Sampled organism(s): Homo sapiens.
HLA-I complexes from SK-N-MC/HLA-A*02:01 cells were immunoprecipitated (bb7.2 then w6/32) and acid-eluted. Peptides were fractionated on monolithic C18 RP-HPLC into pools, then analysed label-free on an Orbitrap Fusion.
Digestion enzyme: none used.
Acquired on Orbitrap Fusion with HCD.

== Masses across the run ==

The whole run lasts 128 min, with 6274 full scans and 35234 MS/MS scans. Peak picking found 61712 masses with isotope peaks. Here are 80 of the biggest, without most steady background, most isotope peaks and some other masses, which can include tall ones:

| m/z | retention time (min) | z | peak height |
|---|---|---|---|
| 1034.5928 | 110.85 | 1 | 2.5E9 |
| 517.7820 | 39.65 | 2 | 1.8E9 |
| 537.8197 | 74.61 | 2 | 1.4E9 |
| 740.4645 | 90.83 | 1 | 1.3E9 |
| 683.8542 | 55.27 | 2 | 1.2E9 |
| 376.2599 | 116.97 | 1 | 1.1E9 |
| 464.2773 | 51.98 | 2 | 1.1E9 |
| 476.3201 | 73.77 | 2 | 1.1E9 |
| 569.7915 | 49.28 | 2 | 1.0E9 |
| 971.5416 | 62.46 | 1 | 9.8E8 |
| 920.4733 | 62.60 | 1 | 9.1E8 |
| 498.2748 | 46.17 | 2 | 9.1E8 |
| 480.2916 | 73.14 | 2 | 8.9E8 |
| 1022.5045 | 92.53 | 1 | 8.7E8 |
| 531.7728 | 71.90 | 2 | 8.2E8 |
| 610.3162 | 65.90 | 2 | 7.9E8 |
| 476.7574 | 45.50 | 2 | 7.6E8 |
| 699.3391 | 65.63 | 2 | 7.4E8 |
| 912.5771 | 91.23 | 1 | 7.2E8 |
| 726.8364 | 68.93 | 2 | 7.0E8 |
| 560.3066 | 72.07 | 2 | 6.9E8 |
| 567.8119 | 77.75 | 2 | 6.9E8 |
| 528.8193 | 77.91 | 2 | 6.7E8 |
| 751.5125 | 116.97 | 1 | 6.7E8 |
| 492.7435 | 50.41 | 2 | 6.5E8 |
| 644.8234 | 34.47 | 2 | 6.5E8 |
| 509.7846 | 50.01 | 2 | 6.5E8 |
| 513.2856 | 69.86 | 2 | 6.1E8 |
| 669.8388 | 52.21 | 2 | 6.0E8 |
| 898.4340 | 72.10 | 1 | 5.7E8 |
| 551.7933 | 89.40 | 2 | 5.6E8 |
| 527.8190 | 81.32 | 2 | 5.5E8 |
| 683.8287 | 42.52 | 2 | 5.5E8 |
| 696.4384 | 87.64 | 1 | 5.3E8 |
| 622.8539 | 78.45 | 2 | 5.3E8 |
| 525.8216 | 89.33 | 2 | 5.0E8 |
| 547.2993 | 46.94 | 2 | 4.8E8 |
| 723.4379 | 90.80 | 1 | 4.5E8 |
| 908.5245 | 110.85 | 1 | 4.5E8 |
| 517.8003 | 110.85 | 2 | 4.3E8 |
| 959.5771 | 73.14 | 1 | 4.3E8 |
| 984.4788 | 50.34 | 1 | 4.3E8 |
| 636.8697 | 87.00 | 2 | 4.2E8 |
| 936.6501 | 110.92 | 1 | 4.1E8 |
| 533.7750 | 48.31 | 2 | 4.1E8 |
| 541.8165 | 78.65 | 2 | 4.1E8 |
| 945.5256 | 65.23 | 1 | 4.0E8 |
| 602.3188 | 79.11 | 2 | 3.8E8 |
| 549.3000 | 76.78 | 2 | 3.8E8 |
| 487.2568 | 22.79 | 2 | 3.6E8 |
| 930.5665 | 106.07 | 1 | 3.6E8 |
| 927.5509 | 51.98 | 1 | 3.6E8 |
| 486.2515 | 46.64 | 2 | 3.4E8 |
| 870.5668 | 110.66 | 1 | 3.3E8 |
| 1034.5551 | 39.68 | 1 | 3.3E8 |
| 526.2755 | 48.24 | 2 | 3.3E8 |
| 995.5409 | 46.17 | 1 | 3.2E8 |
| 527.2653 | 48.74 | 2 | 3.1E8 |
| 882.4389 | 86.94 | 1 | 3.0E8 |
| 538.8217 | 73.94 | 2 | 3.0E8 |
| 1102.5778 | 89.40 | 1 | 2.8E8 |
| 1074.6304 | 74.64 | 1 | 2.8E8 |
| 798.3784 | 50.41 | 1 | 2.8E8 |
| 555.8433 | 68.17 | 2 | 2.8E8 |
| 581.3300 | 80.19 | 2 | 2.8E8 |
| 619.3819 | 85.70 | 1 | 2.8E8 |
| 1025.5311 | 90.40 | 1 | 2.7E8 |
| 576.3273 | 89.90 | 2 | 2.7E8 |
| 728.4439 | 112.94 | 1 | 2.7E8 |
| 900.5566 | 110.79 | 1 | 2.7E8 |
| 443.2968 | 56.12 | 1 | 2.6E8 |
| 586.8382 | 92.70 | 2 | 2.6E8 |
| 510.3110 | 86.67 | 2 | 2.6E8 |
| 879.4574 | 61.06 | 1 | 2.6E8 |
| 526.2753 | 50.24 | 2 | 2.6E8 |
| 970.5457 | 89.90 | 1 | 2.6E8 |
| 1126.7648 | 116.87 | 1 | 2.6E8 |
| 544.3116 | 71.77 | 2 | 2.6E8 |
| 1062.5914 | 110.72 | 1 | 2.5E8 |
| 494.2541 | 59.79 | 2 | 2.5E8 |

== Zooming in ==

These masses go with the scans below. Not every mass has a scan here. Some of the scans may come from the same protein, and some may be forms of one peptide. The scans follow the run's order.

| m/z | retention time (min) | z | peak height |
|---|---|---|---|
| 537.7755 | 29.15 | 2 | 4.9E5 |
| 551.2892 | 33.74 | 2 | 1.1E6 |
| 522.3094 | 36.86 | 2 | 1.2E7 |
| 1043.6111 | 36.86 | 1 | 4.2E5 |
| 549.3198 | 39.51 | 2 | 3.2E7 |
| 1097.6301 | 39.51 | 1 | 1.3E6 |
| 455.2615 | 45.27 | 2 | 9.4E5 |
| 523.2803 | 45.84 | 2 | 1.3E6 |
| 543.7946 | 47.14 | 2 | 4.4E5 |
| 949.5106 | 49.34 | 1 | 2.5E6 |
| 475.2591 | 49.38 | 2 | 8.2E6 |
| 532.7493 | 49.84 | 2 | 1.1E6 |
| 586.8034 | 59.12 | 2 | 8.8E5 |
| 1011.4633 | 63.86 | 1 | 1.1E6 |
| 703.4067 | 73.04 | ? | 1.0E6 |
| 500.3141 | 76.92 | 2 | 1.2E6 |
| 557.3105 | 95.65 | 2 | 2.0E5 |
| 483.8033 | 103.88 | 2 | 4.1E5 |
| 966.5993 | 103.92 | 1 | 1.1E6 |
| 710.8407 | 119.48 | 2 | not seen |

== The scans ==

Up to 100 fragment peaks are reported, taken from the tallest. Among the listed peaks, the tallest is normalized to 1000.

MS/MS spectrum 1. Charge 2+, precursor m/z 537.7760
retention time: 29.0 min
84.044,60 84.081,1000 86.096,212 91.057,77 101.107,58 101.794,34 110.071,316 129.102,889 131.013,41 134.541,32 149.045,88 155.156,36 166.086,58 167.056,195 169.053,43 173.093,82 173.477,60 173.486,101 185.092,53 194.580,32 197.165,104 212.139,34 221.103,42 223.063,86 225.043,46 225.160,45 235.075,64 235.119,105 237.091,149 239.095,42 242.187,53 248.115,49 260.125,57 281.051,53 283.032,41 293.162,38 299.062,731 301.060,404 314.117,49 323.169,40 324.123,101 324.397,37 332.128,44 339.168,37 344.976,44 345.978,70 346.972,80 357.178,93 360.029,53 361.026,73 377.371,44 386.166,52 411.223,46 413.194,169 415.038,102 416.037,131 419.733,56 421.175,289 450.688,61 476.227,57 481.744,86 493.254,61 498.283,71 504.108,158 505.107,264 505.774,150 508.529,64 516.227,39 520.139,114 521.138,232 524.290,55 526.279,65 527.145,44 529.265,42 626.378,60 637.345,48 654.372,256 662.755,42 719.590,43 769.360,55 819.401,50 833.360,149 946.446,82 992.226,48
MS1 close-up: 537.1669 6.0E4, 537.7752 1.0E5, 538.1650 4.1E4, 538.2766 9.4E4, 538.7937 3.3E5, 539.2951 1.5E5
Candidate peptides:
1. KLFQHPSM(+15.99)A (prob. 99%)
Source protein: DnaJ homolog subfamily C member 13 (DNAJC13, O75165)
Fragment matches: 237.091 (y2); 324.123 (y3); 421.175 (y4); 833.360 (y7); 946.446 (y8); 242.187 (b2); 654.372 (b5); 419.733 (b7++); 493.254 (b8++); 173.093 (y2-CH4SO); 260.125 (y3-CH4SO); 357.178 (y4-CH4SO); 769.360 (y7-CH4SO); 225.160 (b2-NH3); 637.345 (b5-NH3); 411.223 (b7-NH3++); 101.107 (a1); 626.378 (a5); 505.774 (precursor-CH4SO++); 529.265 (precursor-NH3++); 314.117 (int. PSM(+15.99)-H2O); 332.128 (int. PSM(+15.99)); 413.194 (int. FQH); 526.279 (int. LFQH); 84.044 (imm. Q-NH3); 84.081 (imm. K-NH3); 86.096 (imm. L/I); 110.071 (imm. H)

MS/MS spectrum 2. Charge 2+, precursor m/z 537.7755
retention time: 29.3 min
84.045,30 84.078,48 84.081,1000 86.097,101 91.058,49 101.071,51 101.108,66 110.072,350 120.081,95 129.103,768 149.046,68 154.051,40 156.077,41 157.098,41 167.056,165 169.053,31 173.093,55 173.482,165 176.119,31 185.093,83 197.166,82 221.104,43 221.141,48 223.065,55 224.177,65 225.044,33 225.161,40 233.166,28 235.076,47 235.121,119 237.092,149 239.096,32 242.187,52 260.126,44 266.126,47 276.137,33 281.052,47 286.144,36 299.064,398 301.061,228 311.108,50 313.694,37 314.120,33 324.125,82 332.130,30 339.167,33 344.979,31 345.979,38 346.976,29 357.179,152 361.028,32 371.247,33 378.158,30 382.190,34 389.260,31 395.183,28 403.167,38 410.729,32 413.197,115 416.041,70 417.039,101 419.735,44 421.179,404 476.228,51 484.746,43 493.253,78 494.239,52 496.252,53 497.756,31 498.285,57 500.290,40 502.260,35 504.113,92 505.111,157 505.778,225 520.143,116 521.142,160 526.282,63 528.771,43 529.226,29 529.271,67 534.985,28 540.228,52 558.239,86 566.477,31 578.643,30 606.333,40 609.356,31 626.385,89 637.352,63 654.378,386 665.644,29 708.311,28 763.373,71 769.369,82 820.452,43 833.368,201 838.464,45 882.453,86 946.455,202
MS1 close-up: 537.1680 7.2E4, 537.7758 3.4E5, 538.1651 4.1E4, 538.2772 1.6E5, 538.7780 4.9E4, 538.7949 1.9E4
The same precursor as scan 1 and at about the same time. Shared peaks include that scan's b5, b7++, b8++, y2, y3, y4, y7 and y8.
Candidate peptides:
1. KLFQHPSM(+15.99)A (prob. 99%)
Source protein: DnaJ homolog subfamily C member 13 (DNAJC13, O75165)
Fragment matches: 237.092 (y2); 324.125 (y3); 421.179 (y4); 558.239 (y5); 833.368 (y7); 946.455 (y8); 242.187 (b2); 389.260 (b3); 654.378 (b5); 838.464 (b7); 419.735 (b7++); 493.253 (b8++); 173.093 (y2-CH4SO); 260.126 (y3-CH4SO); 357.179 (y4-CH4SO); 403.167 (y4-H2O); 494.239 (y5-CH4SO); 540.228 (y5-H2O); 769.369 (y7-CH4SO); 882.453 (y8-CH4SO); 224.177 (b2-H2O); 225.161 (b2-NH3); 371.247 (b3-H2O); 500.290 (b4-NH3); 637.352 (b5-NH3); 820.452 (b7-H2O); 410.729 (b7-H2O++); 101.108 (a1); 626.385 (a5); 505.778 (precursor-CH4SO++); 528.771 (precursor-H2O++); 314.120 (int. PSM(+15.99)-H2O); 332.130 (int. PSM(+15.99)); 413.197 (int. FQH); 526.282 (int. LFQH); 84.045 (imm. Q-NH3); 84.081 (imm. K-NH3); 86.097 (imm. L/I); 101.071 (imm. Q); 110.072 (imm. H); 120.081 (imm. F)

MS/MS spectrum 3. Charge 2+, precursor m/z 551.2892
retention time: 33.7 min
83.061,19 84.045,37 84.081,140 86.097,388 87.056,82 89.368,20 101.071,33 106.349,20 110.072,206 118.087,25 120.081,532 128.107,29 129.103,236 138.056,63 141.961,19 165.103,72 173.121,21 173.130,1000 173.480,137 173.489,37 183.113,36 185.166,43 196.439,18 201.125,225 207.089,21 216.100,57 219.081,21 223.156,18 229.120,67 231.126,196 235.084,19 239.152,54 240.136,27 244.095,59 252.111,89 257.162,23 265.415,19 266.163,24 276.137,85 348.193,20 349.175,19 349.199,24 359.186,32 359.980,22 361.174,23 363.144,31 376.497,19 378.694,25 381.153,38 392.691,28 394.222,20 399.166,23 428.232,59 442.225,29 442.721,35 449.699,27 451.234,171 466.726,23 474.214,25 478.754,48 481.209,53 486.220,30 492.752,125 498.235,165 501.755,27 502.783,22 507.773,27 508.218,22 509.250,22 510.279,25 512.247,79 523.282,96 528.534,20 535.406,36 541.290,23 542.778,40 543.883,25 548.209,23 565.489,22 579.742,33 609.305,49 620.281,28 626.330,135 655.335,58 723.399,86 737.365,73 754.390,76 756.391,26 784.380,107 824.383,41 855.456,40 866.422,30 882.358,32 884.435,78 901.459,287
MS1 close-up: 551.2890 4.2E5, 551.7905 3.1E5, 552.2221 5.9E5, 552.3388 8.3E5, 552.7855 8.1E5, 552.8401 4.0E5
Candidate peptides:
1. SLFQKHNEV (prob. 99%)
Source protein: Membrane progestin receptor beta (PAQR8, Q8TEZ7)
Fragment matches: 118.087 (y1); 361.174 (y3); 498.235 (y4); 626.330 (y5); 754.390 (y6); 901.459 (y7); 451.234 (y7++); 507.773 (y8++); 201.125 (b2); 348.193 (b3); 855.456 (b7); 428.232 (b7++); 492.752 (b8++); 229.120 (y2-H2O); 481.209 (y4-NH3); 609.305 (y5-NH3); 737.365 (y6-NH3); 884.435 (y7-NH3); 442.225 (y7-H2O++); 442.721 (y7-NH3++); 183.113 (b2-H2O); 723.399 (b6-H2O); 173.130 (a2); 542.778 (precursor-NH3++); 216.100 (int. NE-CO); 244.095 (int. NE); 252.111 (int. HN); 257.162 (int. QK); 266.163 (int. KH); 276.137 (int. FQ); 363.144 (int. HNE-H2O); 381.153 (int. HNE); 394.222 (int. QKH); 509.250 (int. KHNE); 541.290 (int. FQKH); 84.045 (imm. E-H2O); 84.081 (imm. K-NH3); 86.097 (imm. L/I); 87.056 (imm. N); 101.071 (imm. Q); 110.072 (imm. H); 120.081 (imm. F)

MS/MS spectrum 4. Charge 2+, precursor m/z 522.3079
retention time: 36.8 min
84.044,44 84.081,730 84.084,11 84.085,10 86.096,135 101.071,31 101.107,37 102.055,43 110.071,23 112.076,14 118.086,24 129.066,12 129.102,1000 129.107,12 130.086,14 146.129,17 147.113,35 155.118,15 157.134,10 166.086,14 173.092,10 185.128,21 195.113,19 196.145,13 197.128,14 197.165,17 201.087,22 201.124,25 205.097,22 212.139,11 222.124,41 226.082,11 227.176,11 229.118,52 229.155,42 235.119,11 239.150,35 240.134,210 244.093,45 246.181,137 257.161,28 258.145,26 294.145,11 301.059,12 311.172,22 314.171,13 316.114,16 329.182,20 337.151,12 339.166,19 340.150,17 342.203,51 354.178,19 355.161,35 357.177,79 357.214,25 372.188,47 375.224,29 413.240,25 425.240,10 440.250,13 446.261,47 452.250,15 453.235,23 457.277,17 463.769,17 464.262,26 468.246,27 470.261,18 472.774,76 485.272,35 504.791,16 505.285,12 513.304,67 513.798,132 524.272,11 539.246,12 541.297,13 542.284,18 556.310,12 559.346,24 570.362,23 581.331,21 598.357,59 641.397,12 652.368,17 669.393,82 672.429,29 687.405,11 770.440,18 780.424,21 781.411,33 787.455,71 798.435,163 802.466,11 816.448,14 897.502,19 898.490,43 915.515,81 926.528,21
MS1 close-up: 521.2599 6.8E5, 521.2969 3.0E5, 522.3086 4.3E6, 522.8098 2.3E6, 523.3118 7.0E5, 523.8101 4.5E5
Candidate peptides:
1. KQDLLAEKV (prob. 99%)
Source protein: Guanine nucleotide-binding protein G(s) subunit alpha isoforms short (GNAS, P63092)
Fragment matches: 118.086 (y1); 246.181 (y2); 375.224 (y3); 446.261 (y4); 559.346 (y5); 672.429 (y6); 787.455 (y7); 915.515 (y8); 257.161 (b2); 372.188 (b3); 485.272 (b4); 598.357 (b5); 669.393 (b6); 798.435 (b7); 926.528 (b8); 463.769 (b8++); 229.155 (y2-NH3); 357.214 (y3-H2O); 897.502 (y8-H2O); 898.490 (y8-NH3); 239.150 (b2-H2O); 240.134 (b2-NH3); 354.178 (b3-H2O); 355.161 (b3-NH3); 468.246 (b4-NH3); 581.331 (b5-NH3); 652.368 (b6-NH3); 780.424 (b7-H2O); 781.411 (b7-NH3); 101.107 (a1); 457.277 (a4); 570.362 (a5); 641.397 (a6); 770.440 (a7); 513.304 (precursor-H2O++); 513.798 (precursor-NH3++); 311.172 (int. AEK-H2O); 314.171 (int. LAE); 329.182 (int. AEK); 342.203 (int. DLL); 357.177 (int. QDL); 413.240 (int. DLLA); 470.261 (int. QDLL); 84.044 (imm. E-H2O); 84.081 (imm. K-NH3); 86.096 (imm. L/I); 101.071 (imm. Q); 102.055 (imm. E)

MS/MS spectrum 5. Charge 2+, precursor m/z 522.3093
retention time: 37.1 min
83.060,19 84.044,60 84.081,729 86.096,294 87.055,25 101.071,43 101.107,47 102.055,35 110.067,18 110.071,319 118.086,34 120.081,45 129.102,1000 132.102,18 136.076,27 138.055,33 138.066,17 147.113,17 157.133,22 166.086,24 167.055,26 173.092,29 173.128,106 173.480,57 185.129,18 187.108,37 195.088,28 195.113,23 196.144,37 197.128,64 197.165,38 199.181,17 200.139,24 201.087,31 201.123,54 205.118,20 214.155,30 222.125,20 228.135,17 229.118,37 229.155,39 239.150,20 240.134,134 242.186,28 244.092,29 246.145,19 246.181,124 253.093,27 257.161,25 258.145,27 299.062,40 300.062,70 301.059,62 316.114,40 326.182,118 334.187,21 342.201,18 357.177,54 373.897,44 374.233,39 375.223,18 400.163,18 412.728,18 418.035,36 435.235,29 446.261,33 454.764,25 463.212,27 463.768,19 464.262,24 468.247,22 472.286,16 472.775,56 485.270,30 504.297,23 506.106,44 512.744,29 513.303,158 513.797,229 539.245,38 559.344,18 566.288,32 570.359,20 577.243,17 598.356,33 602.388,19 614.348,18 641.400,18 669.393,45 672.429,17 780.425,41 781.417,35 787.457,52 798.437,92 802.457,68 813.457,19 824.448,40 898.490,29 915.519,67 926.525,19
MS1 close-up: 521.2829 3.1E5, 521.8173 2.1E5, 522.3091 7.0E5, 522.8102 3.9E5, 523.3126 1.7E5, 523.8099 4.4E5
Same precursor as scan 4 and at about the same time. The peaks in common include that scan's y1, y2, y3, y4, y5, y6, y7 and y8.
Candidate peptides:
1. KQDLLAEKV (prob. 99%)
Source protein: Guanine nucleotide-binding protein G(s) subunit alpha isoforms short (GNAS, P63092)
Fragment matches: 118.086 (y1); 246.181 (y2); 375.223 (y3); 446.261 (y4); 559.344 (y5); 672.429 (y6); 787.457 (y7); 915.519 (y8); 257.161 (b2); 485.270 (b4); 598.356 (b5); 669.393 (b6); 798.437 (b7); 926.525 (b8); 463.768 (b8++); 229.155 (y2-NH3); 898.490 (y8-NH3); 239.150 (b2-H2O); 240.134 (b2-NH3); 468.247 (b4-NH3); 780.425 (b7-H2O); 454.764 (b8-H2O++); 101.107 (a1); 570.359 (a5); 641.400 (a6); 513.303 (precursor-H2O++); 513.797 (precursor-NH3++); 342.201 (int. DLL); 357.177 (int. QDL); 84.044 (imm. E-H2O); 84.081 (imm. K-NH3); 86.096 (imm. L/I); 101.071 (imm. Q); 102.055 (imm. E)

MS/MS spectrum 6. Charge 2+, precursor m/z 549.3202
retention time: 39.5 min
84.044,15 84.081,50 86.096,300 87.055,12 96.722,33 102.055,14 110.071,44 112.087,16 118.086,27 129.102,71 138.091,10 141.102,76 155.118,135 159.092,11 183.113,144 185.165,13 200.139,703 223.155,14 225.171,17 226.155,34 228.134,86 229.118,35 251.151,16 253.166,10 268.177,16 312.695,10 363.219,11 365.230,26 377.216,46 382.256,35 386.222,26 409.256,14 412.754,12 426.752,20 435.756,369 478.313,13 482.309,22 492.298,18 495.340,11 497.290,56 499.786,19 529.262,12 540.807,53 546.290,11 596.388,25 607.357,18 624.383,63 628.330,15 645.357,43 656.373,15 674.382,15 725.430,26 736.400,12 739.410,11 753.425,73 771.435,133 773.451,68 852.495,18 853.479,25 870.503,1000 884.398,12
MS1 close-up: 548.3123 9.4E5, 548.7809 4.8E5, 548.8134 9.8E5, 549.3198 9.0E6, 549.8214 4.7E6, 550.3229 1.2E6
Candidate peptides:
1. NIPKRLEEV (prob. 99%)
Source protein: Dixin (DIXDC1, Q155Q3)
Fragment matches: 118.086 (y1); 645.357 (y5); 773.451 (y6); 870.503 (y7); 435.756 (y7++); 492.298 (y8++); 228.134 (b2); 229.118 (y2-H2O); 628.330 (y5-NH3); 852.495 (y7-H2O); 853.479 (y7-NH3); 426.752 (y7-H2O++); 87.055 (a1); 200.139 (a2); 540.807 (precursor-NH3++); 226.155 (int. PK); 382.256 (int. PKR); 495.340 (int. IPKR); 624.383 (int. PKRLE); 753.425 (int. PKRLEE); 84.044 (imm. E-H2O); 84.081 (imm. K-NH3); 86.096 (imm. L/I); 102.055 (imm. E); 112.087 (imm. R-NH3)

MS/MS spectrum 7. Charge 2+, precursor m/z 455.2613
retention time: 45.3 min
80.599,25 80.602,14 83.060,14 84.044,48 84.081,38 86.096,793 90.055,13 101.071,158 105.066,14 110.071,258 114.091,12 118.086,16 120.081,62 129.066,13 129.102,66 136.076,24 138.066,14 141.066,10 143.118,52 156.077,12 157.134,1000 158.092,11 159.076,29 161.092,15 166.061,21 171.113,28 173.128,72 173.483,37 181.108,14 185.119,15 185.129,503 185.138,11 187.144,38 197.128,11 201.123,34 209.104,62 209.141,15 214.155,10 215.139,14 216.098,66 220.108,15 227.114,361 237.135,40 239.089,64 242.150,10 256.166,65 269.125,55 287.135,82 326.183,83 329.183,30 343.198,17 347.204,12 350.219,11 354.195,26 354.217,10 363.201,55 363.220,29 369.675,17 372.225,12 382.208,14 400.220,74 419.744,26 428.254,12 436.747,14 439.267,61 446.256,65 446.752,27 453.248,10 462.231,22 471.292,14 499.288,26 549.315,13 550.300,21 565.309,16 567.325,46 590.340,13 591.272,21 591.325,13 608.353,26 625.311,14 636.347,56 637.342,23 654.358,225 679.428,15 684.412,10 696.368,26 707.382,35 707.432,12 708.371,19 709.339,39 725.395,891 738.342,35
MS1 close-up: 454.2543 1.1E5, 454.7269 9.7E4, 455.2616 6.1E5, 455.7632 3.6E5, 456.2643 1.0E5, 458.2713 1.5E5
Candidate peptides:
1. AIASQLVHA (prob. 99%)
Source protein: Kinesin-like protein KIF20A (KIF20A, O95235)
Fragment matches: 90.055 (y1); 227.114 (y2); 326.183 (y3); 439.267 (y4); 567.325 (y5); 654.358 (y6); 725.395 (y7); 363.201 (y7++); 419.744 (y8++); 185.129 (b2); 256.166 (b3); 343.198 (b4); 209.104 (y2-H2O); 550.300 (y5-NH3); 636.347 (y6-H2O); 707.382 (y7-H2O); 708.371 (y7-NH3); 354.195 (y7-H2O++); 453.248 (b5-H2O); 157.134 (a2); 446.256 (precursor-H2O++); 446.752 (precursor-NH3++); 141.066 (int. AS-H2O); 159.076 (int. AS); 209.141 (int. VH-CO); 214.155 (int. QL-CO); 216.098 (int. SQ); 237.135 (int. VH); 242.150 (int. QL); 269.125 (int. ASQ-H2O); 287.135 (int. ASQ); 329.183 (int. SQL); 350.219 (int. LVH); 400.220 (int. IASQ); 428.254 (int. SQLV); 84.044 (imm. Q-NH3); 86.096 (imm. L/I); 101.071 (imm. Q); 110.071 (imm. H)

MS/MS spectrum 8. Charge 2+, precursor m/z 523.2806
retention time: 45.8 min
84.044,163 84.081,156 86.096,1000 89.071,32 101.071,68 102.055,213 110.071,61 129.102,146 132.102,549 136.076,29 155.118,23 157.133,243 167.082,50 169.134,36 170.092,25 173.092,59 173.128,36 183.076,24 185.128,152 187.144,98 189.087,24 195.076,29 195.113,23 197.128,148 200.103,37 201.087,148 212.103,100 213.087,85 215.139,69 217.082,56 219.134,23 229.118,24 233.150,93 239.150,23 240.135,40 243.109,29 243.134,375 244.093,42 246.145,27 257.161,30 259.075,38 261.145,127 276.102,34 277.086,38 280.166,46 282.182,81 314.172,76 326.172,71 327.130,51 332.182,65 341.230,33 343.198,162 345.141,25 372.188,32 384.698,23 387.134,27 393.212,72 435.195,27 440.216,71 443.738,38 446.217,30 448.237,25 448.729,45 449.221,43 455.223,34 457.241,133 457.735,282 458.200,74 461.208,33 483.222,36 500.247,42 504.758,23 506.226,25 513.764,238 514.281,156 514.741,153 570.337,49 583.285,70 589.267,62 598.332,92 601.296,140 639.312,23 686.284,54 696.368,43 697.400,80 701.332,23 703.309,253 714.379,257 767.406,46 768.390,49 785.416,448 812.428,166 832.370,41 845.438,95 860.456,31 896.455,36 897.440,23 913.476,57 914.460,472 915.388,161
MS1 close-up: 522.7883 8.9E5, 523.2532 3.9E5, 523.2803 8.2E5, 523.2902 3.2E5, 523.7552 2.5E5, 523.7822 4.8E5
Candidate peptides:
1. KQDQTLAEL (prob. 99%)
Source protein: Kinesin-like protein KIF20A (KIF20A, O95235)
Fragment matches: 132.102 (y1); 261.145 (y2); 332.182 (y3); 257.161 (b2); 372.188 (b3); 500.247 (b4); 601.296 (b5); 714.379 (b6); 785.416 (b7); 393.212 (b7++); 914.460 (b8); 457.735 (b8++); 243.134 (y2-H2O); 314.172 (y3-H2O); 239.150 (b2-H2O); 240.135 (b2-NH3); 483.222 (b4-NH3); 583.285 (b5-H2O); 696.368 (b6-H2O); 767.406 (b7-H2O); 768.390 (b7-NH3); 384.698 (b7-NH3++); 896.455 (b8-H2O); 897.440 (b8-NH3); 448.729 (b8-H2O++); 449.221 (b8-NH3++); 514.281 (precursor-H2O++); 173.092 (int. AE-CO); 183.076 (int. AE-H2O); 187.144 (int. TL-CO); 197.128 (int. TL-H2O); 201.087 (int. AE); 215.139 (int. TL); 244.093 (int. QD); 327.130 (int. DQT-H2O); 343.198 (int. QTL); 345.141 (int. DQT); 84.044 (imm. E-H2O); 84.081 (imm. K-NH3); 86.096 (imm. L/I); 101.071 (imm. Q); 102.055 (imm. E)
Apparently also in the isolation window: ALRQEVDTL/2 at m/z 522.79, with 185.128 (b2); 233.150 (y2); 341.230 (b3); 598.332 (b5); 697.400 (b6); 812.428 (b7); 913.476 (b8)

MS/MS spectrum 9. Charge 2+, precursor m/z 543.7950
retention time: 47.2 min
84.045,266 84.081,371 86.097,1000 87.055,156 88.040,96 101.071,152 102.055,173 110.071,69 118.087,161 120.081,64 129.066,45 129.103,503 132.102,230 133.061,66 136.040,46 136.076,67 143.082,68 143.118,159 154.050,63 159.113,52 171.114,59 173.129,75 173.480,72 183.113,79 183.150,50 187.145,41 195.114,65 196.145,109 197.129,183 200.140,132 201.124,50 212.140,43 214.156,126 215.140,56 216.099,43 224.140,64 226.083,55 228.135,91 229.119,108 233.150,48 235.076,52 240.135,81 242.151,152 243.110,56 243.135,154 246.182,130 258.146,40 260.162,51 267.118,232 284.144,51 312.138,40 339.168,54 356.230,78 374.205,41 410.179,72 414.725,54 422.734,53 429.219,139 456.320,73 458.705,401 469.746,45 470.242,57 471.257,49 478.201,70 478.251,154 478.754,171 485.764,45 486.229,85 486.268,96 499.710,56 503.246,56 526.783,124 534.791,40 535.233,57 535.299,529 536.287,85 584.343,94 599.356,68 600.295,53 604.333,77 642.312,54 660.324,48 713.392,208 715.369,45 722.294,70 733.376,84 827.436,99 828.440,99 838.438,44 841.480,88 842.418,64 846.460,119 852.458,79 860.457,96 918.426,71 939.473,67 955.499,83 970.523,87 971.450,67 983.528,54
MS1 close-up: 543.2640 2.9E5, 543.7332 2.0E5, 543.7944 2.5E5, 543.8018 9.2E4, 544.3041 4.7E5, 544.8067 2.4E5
Candidate peptides:
1. KVQDLENQL (prob. 99%)
Source protein: PTB domain-containing engulfment adapter protein 1 (GULP1, Q9UBP9)
Fragment matches: 132.102 (y1); 260.162 (y2); 374.205 (y3); 503.246 (y4); 356.230 (b3); 471.257 (b4); 584.343 (b5); 713.392 (b6); 827.436 (b7); 955.499 (b8); 478.251 (b8++); 242.151 (y2-H2O); 243.135 (y2-NH3); 534.791 (precursor-H2O++); 84.045 (imm. E-H2O); 84.081 (imm. K-NH3); 86.097 (imm. L/I); 87.055 (imm. N); 88.040 (imm. D); 101.071 (imm. Q); 102.055 (imm. E); 478.754 (b8++ isotope); 828.440 (b7 isotope)

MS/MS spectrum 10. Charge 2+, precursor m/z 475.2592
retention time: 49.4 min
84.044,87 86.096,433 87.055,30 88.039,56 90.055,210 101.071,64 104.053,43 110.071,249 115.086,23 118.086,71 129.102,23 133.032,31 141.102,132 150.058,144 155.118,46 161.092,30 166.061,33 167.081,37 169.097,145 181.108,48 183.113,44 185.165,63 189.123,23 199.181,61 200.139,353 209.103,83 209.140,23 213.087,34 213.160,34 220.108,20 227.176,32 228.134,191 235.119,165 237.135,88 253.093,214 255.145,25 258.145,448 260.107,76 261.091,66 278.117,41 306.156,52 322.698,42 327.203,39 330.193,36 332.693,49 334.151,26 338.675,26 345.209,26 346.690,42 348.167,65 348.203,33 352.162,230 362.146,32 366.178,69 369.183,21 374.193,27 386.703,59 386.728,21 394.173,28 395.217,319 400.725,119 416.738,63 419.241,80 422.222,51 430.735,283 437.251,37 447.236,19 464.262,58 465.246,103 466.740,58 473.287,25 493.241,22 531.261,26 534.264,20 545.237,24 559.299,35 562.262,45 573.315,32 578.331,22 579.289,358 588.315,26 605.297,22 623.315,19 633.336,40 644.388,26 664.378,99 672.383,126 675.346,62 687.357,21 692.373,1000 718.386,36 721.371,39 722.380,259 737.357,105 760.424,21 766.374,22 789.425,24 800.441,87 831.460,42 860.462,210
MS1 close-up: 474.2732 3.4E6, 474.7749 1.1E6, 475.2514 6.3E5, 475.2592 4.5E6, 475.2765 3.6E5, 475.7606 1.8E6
Candidate peptides:
1. NIVHDLPAA (prob. 99%)
Source protein: Proteasome assembly chaperone 1 (PSMG1, O95456)
Fragment matches: 90.055 (y1); 161.092 (y2); 258.145 (y3); 623.315 (y6); 722.380 (y7); 228.134 (b2); 327.203 (b3); 464.262 (b4); 579.289 (b5); 692.373 (b6); 346.690 (b6++); 789.425 (b7); 395.217 (b7++); 860.462 (b8); 430.735 (b8++); 447.236 (b4-NH3); 562.262 (b5-NH3); 675.346 (b6-NH3); 386.703 (b7-NH3++); 422.222 (b8-NH3++); 87.055 (a1); 200.139 (a2); 664.378 (a6); 141.102 (int. PA-CO); 169.097 (int. PA); 185.165 (int. IV-CO); 209.140 (int. VH-CO); 213.160 (int. IV); 237.135 (int. VH); 253.093 (int. HD); 352.162 (int. VHD); 366.178 (int. HDL); 465.246 (int. IVHD); 86.096 (imm. L/I); 88.039 (imm. D); 110.071 (imm. H)

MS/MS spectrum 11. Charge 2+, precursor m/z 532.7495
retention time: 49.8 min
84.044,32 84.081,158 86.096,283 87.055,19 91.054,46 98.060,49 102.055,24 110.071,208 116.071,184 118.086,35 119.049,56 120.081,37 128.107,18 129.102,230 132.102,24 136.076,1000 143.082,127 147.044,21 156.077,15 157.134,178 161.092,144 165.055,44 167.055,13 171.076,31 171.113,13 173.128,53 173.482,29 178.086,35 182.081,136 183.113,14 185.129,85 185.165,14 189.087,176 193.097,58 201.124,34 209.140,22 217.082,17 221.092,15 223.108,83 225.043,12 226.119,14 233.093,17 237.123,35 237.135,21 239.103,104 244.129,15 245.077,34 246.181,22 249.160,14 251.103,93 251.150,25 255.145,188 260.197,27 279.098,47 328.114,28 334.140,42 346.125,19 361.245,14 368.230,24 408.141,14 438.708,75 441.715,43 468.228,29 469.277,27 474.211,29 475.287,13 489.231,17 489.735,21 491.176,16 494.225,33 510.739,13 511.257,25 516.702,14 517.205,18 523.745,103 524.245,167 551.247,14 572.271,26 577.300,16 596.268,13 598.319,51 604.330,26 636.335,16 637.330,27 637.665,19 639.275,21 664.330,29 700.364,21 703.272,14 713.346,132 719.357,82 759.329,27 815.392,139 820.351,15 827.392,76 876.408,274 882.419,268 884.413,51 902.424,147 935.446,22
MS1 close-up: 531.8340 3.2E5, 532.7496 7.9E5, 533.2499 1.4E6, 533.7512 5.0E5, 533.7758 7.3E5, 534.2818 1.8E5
Candidate peptides:
1. STYDETLHV (prob. 99%)
Source protein: Kinesin-like protein KIF20A (KIF20A, O95235)
Fragment matches: 118.086 (y1); 255.145 (y2); 368.230 (y3); 469.277 (y4); 598.319 (y5); 713.346 (y6); 876.408 (y7); 438.708 (y7++); 489.231 (y8++); 189.087 (b2); 474.211 (b8++); 237.135 (y2-H2O); 171.076 (b2-H2O); 334.140 (b3-H2O); 161.092 (a2); 523.745 (precursor-H2O++); 217.082 (int. DE-CO); 245.077 (int. DE); 251.150 (int. LH); 279.098 (int. YD); 328.114 (int. DET-H2O); 346.125 (int. DET); 408.141 (int. YDE); 84.044 (imm. E-H2O); 86.096 (imm. L/I); 102.055 (imm. E); 110.071 (imm. H); 136.076 (imm. Y); 489.735 (y8++ isotope)
Apparently also in the isolation window: YSDKYGLGY/2 at m/z 533.25, with 182.081 (y1); 239.103 (y2); 251.103 (b2); 494.225 (b4); 572.271 (y5); 700.364 (y6); 815.392 (y7); 827.392 (b7); 884.413 (b8); 902.424 (y8)

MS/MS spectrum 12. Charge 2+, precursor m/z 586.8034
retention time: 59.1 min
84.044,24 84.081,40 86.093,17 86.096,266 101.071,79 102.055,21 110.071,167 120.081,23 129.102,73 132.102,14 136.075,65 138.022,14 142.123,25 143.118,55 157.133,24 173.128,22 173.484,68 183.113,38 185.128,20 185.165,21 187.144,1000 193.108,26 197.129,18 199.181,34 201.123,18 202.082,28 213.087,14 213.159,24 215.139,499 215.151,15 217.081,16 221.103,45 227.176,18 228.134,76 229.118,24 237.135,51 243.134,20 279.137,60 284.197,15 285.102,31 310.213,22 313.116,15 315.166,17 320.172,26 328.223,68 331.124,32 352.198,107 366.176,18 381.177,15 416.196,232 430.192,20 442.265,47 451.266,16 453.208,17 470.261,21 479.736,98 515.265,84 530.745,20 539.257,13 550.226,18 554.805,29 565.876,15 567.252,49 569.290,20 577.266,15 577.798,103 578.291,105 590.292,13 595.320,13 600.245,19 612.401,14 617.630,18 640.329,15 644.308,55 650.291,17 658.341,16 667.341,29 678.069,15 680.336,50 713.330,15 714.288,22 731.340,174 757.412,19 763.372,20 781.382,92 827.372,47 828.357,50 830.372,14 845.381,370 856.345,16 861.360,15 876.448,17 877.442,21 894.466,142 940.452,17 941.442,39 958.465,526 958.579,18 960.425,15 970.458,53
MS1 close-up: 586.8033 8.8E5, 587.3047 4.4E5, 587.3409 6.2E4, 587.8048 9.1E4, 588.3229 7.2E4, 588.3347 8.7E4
Candidate peptides:
1. TLLNSEVHM(+15.99)L (prob. 99%)
Source protein: DNA-directed RNA polymerase II subunit RPB4 (POLR2D, O15514)
Fragment matches: 132.102 (y1); 279.137 (y2); 416.196 (y3); 515.265 (y4); 644.308 (y5); 731.340 (y6); 366.176 (y6++); 845.381 (y7); 958.465 (y8); 479.736 (y8++); 215.139 (b2); 328.223 (b3); 442.265 (b4); 658.341 (b6); 757.412 (b7); 894.466 (b8); 352.198 (y3-CH4SO); 451.266 (y4-CH4SO); 667.341 (y6-CH4SO); 713.330 (y6-H2O); 781.382 (y7-CH4SO); 827.372 (y7-H2O); 828.357 (y7-NH3); 940.452 (y8-H2O); 941.442 (y8-NH3); 197.129 (b2-H2O); 310.213 (b3-H2O); 640.329 (b6-H2O); 877.442 (b8-NH3); 187.144 (a2); 554.805 (precursor-CH4SO++); 577.798 (precursor-H2O++); 578.291 (precursor-NH3++); 199.181 (int. LL-CO); 201.123 (int. EV-CO); 202.082 (int. NS); 217.081 (int. SE); 227.176 (int. LL); 228.134 (int. LN); 229.118 (int. EV); 237.135 (int. VH); 285.102 (int. HM(+15.99)); 313.116 (int. NSE-H2O); 315.166 (int. LNS); 331.124 (int. NSE); 430.192 (int. NSEV); 453.208 (int. SEVH); 84.044 (imm. E-H2O); 86.096 (imm. L/I); 102.055 (imm. E); 110.071 (imm. H)

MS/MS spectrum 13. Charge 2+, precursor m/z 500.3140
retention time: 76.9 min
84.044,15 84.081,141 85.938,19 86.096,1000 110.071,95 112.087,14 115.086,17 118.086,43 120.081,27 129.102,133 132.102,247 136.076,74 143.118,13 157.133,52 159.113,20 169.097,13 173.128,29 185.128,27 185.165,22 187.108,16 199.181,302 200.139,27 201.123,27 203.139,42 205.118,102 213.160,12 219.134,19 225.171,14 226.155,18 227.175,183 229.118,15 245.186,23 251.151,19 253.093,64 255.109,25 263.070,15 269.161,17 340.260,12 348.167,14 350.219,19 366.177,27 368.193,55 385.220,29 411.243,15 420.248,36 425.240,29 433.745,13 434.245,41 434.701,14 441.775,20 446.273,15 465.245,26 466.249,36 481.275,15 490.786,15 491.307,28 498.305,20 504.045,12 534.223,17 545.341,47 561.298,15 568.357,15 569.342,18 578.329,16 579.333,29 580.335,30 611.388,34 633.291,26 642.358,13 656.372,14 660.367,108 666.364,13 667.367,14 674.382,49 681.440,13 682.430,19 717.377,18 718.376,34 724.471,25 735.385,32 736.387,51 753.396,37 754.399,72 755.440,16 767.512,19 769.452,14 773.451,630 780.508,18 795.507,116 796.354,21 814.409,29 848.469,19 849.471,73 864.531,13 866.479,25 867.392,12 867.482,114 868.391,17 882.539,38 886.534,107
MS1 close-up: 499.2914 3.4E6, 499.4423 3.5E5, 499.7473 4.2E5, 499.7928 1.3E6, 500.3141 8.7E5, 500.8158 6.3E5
Candidate peptides:
1. LLLDRIASV (prob. 99%)
Source protein: FAST kinase domain-containing protein 1, mitochondrial (FASTKD1, Q53R41)
Fragment matches: 118.086 (y1); 205.118 (y2); 545.341 (y5); 660.367 (y6); 773.451 (y7); 886.534 (y8); 227.175 (b2); 340.260 (b3); 611.388 (b5); 724.471 (b6); 795.507 (b7); 882.539 (b8); 441.775 (b8++); 187.108 (y2-H2O); 642.358 (y6-H2O); 755.440 (y7-H2O); 864.531 (b8-H2O); 199.181 (a2); 767.512 (a7); 491.307 (precursor-H2O++); 157.133 (int. IA-CO); 185.128 (int. IA); 201.123 (int. LD-CO); 229.118 (int. LD); 385.220 (int. LDR); 498.305 (int. LLDR); 86.096 (imm. L/I); 112.087 (imm. R-NH3)

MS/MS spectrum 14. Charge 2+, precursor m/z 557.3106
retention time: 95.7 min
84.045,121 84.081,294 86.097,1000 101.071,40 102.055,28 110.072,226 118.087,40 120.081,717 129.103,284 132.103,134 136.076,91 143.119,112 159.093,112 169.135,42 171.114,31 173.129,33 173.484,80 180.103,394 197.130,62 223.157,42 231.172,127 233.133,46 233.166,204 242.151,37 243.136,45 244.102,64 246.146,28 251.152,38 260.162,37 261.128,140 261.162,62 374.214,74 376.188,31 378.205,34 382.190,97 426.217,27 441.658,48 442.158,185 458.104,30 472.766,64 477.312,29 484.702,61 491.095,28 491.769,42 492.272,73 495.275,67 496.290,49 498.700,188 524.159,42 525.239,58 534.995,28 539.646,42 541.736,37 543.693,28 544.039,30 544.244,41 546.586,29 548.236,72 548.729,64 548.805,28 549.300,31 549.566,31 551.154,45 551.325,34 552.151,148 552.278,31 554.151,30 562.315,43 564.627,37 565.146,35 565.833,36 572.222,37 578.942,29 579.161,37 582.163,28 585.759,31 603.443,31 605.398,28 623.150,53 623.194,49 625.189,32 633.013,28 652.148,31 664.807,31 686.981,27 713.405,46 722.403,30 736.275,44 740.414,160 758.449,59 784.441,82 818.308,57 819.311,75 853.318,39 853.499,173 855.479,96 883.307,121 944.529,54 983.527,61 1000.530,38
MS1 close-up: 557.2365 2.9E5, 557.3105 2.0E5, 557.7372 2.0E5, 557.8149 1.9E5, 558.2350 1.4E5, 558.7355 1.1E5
Candidate peptides:
1. IM(+15.99)LPFHINI (prob. 99%)
Source protein: Guanine nucleotide exchange factor subunit RIC1 (RIC1, Q4ADV7)
Fragment matches: 132.103 (y1); 246.146 (y2); 496.290 (y4); 740.414 (y6); 853.499 (y7); 1000.530 (y8); 261.128 (b2); 374.214 (b3); 378.205 (b6++); 491.769 (b8++); 197.130 (b2-CH4SO); 233.133 (a2); 548.805 (precursor-NH3++); 382.190 (int. PFH); 495.275 (int. LPFH); 86.097 (imm. L/I); 110.072 (imm. H); 120.081 (imm. F)

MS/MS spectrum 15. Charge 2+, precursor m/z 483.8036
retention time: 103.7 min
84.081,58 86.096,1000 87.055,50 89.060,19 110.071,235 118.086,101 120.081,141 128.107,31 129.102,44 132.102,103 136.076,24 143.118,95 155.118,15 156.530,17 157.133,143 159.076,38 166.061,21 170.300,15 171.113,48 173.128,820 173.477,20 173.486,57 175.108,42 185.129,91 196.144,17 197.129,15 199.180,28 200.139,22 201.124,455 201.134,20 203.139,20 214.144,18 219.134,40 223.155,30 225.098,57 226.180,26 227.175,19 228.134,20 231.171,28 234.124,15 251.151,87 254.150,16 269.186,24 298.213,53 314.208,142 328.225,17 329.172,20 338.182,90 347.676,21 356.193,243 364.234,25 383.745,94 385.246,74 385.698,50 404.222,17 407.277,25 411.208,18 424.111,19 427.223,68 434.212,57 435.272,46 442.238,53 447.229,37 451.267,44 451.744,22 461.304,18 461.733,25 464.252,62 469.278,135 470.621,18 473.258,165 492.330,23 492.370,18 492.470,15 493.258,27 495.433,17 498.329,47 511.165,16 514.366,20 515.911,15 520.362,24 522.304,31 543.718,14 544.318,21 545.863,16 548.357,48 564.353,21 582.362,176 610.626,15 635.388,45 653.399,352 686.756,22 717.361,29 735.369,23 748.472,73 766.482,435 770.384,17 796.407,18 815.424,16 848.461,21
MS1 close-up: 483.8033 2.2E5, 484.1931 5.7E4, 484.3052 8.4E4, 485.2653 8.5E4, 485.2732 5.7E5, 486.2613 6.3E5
Candidate peptides:
1. SLLALLHSL (prob. 99%)
Source protein: DnaJ homolog subfamily C member 13 (DNAJC13, O75165)
Fragment matches: 132.102 (y1); 219.134 (y2); 356.193 (y3); 469.278 (y4); 582.362 (y5); 653.399 (y6); 766.482 (y7); 383.745 (y7++); 201.124 (b2); 314.208 (b3); 385.246 (b4); 498.329 (b5); 748.472 (b7); 338.182 (y3-H2O); 451.267 (y4-H2O); 564.353 (y5-H2O); 635.388 (y6-H2O); 173.128 (a2); 157.133 (int. LA-CO); 185.129 (int. LA); 199.180 (int. LL-CO); 223.155 (int. LH-CO); 225.098 (int. HS); 227.175 (int. LL); 251.151 (int. LH); 298.213 (int. LLA); 364.234 (int. LLH); 435.272 (int. ALLH); 86.096 (imm. L/I); 110.071 (imm. H)

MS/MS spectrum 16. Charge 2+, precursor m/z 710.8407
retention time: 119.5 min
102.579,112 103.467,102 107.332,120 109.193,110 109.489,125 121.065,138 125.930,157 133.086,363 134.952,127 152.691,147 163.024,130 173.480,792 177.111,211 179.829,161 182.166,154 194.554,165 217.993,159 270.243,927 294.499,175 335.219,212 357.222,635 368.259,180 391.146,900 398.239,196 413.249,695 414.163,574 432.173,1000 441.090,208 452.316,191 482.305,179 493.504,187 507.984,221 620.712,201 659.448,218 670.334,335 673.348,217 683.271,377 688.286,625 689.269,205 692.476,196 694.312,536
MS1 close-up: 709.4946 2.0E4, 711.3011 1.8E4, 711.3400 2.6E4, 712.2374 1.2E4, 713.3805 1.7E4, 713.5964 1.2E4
Candidate peptides: not identified

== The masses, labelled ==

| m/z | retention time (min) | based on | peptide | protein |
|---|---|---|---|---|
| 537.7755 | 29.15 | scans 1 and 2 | KLFQHPSM(+15.99)A | DNAJC13 |
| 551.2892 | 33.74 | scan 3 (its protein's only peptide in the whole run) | SLFQKHNEV | PAQR8 (rests on one peptide) |
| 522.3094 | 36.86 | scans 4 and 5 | KQDLLAEKV | GNAS |
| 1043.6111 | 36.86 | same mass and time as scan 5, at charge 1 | KQDLLAEKV | GNAS |
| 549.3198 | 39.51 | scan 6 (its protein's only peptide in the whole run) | NIPKRLEEV | DIXDC1 (rests on one peptide) |
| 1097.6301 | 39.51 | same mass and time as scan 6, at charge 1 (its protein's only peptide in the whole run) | NIPKRLEEV | DIXDC1 (rests on one peptide) |
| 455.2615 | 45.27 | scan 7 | AIASQLVHA | KIF20A |
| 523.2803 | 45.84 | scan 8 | KQDQTLAEL | KIF20A |
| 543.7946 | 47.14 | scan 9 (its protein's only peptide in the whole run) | KVQDLENQL | GULP1 (rests on one peptide) |
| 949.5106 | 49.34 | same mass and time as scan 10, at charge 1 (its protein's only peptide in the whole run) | NIVHDLPAA | PSMG1 (rests on one peptide) |
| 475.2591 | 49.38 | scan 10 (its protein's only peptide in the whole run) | NIVHDLPAA | PSMG1 (rests on one peptide) |
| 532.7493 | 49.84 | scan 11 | STYDETLHV | KIF20A |
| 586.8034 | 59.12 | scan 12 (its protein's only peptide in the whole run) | TLLNSEVHM(+15.99)L | POLR2D (rests on one peptide) |
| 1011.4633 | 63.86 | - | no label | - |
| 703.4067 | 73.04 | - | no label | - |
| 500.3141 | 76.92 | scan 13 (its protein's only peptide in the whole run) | LLLDRIASV | FASTKD1 (rests on one peptide) |
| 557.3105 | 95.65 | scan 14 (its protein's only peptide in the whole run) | IM(+15.99)LPFHINI | RIC1 (rests on one peptide) |
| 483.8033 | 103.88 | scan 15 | SLLALLHSL | DNAJC13 |
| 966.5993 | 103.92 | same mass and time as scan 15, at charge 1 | SLLALLHSL | DNAJC13 |
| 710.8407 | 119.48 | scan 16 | no label | - |

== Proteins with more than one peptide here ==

- Scans 1, 2 and 15: 2 peptides of DnaJ homolog subfamily C member 13 (DNAJC13, O75165). These scans cover residues 568-576 and 1818-1826 of its 2243 residues.
- Scans 7, 8 and 11: 3 peptides of Kinesin-like protein KIF20A (KIF20A, O95235). These scans cover residues 489-497, 502-510 and 784-792 of its 890 residues.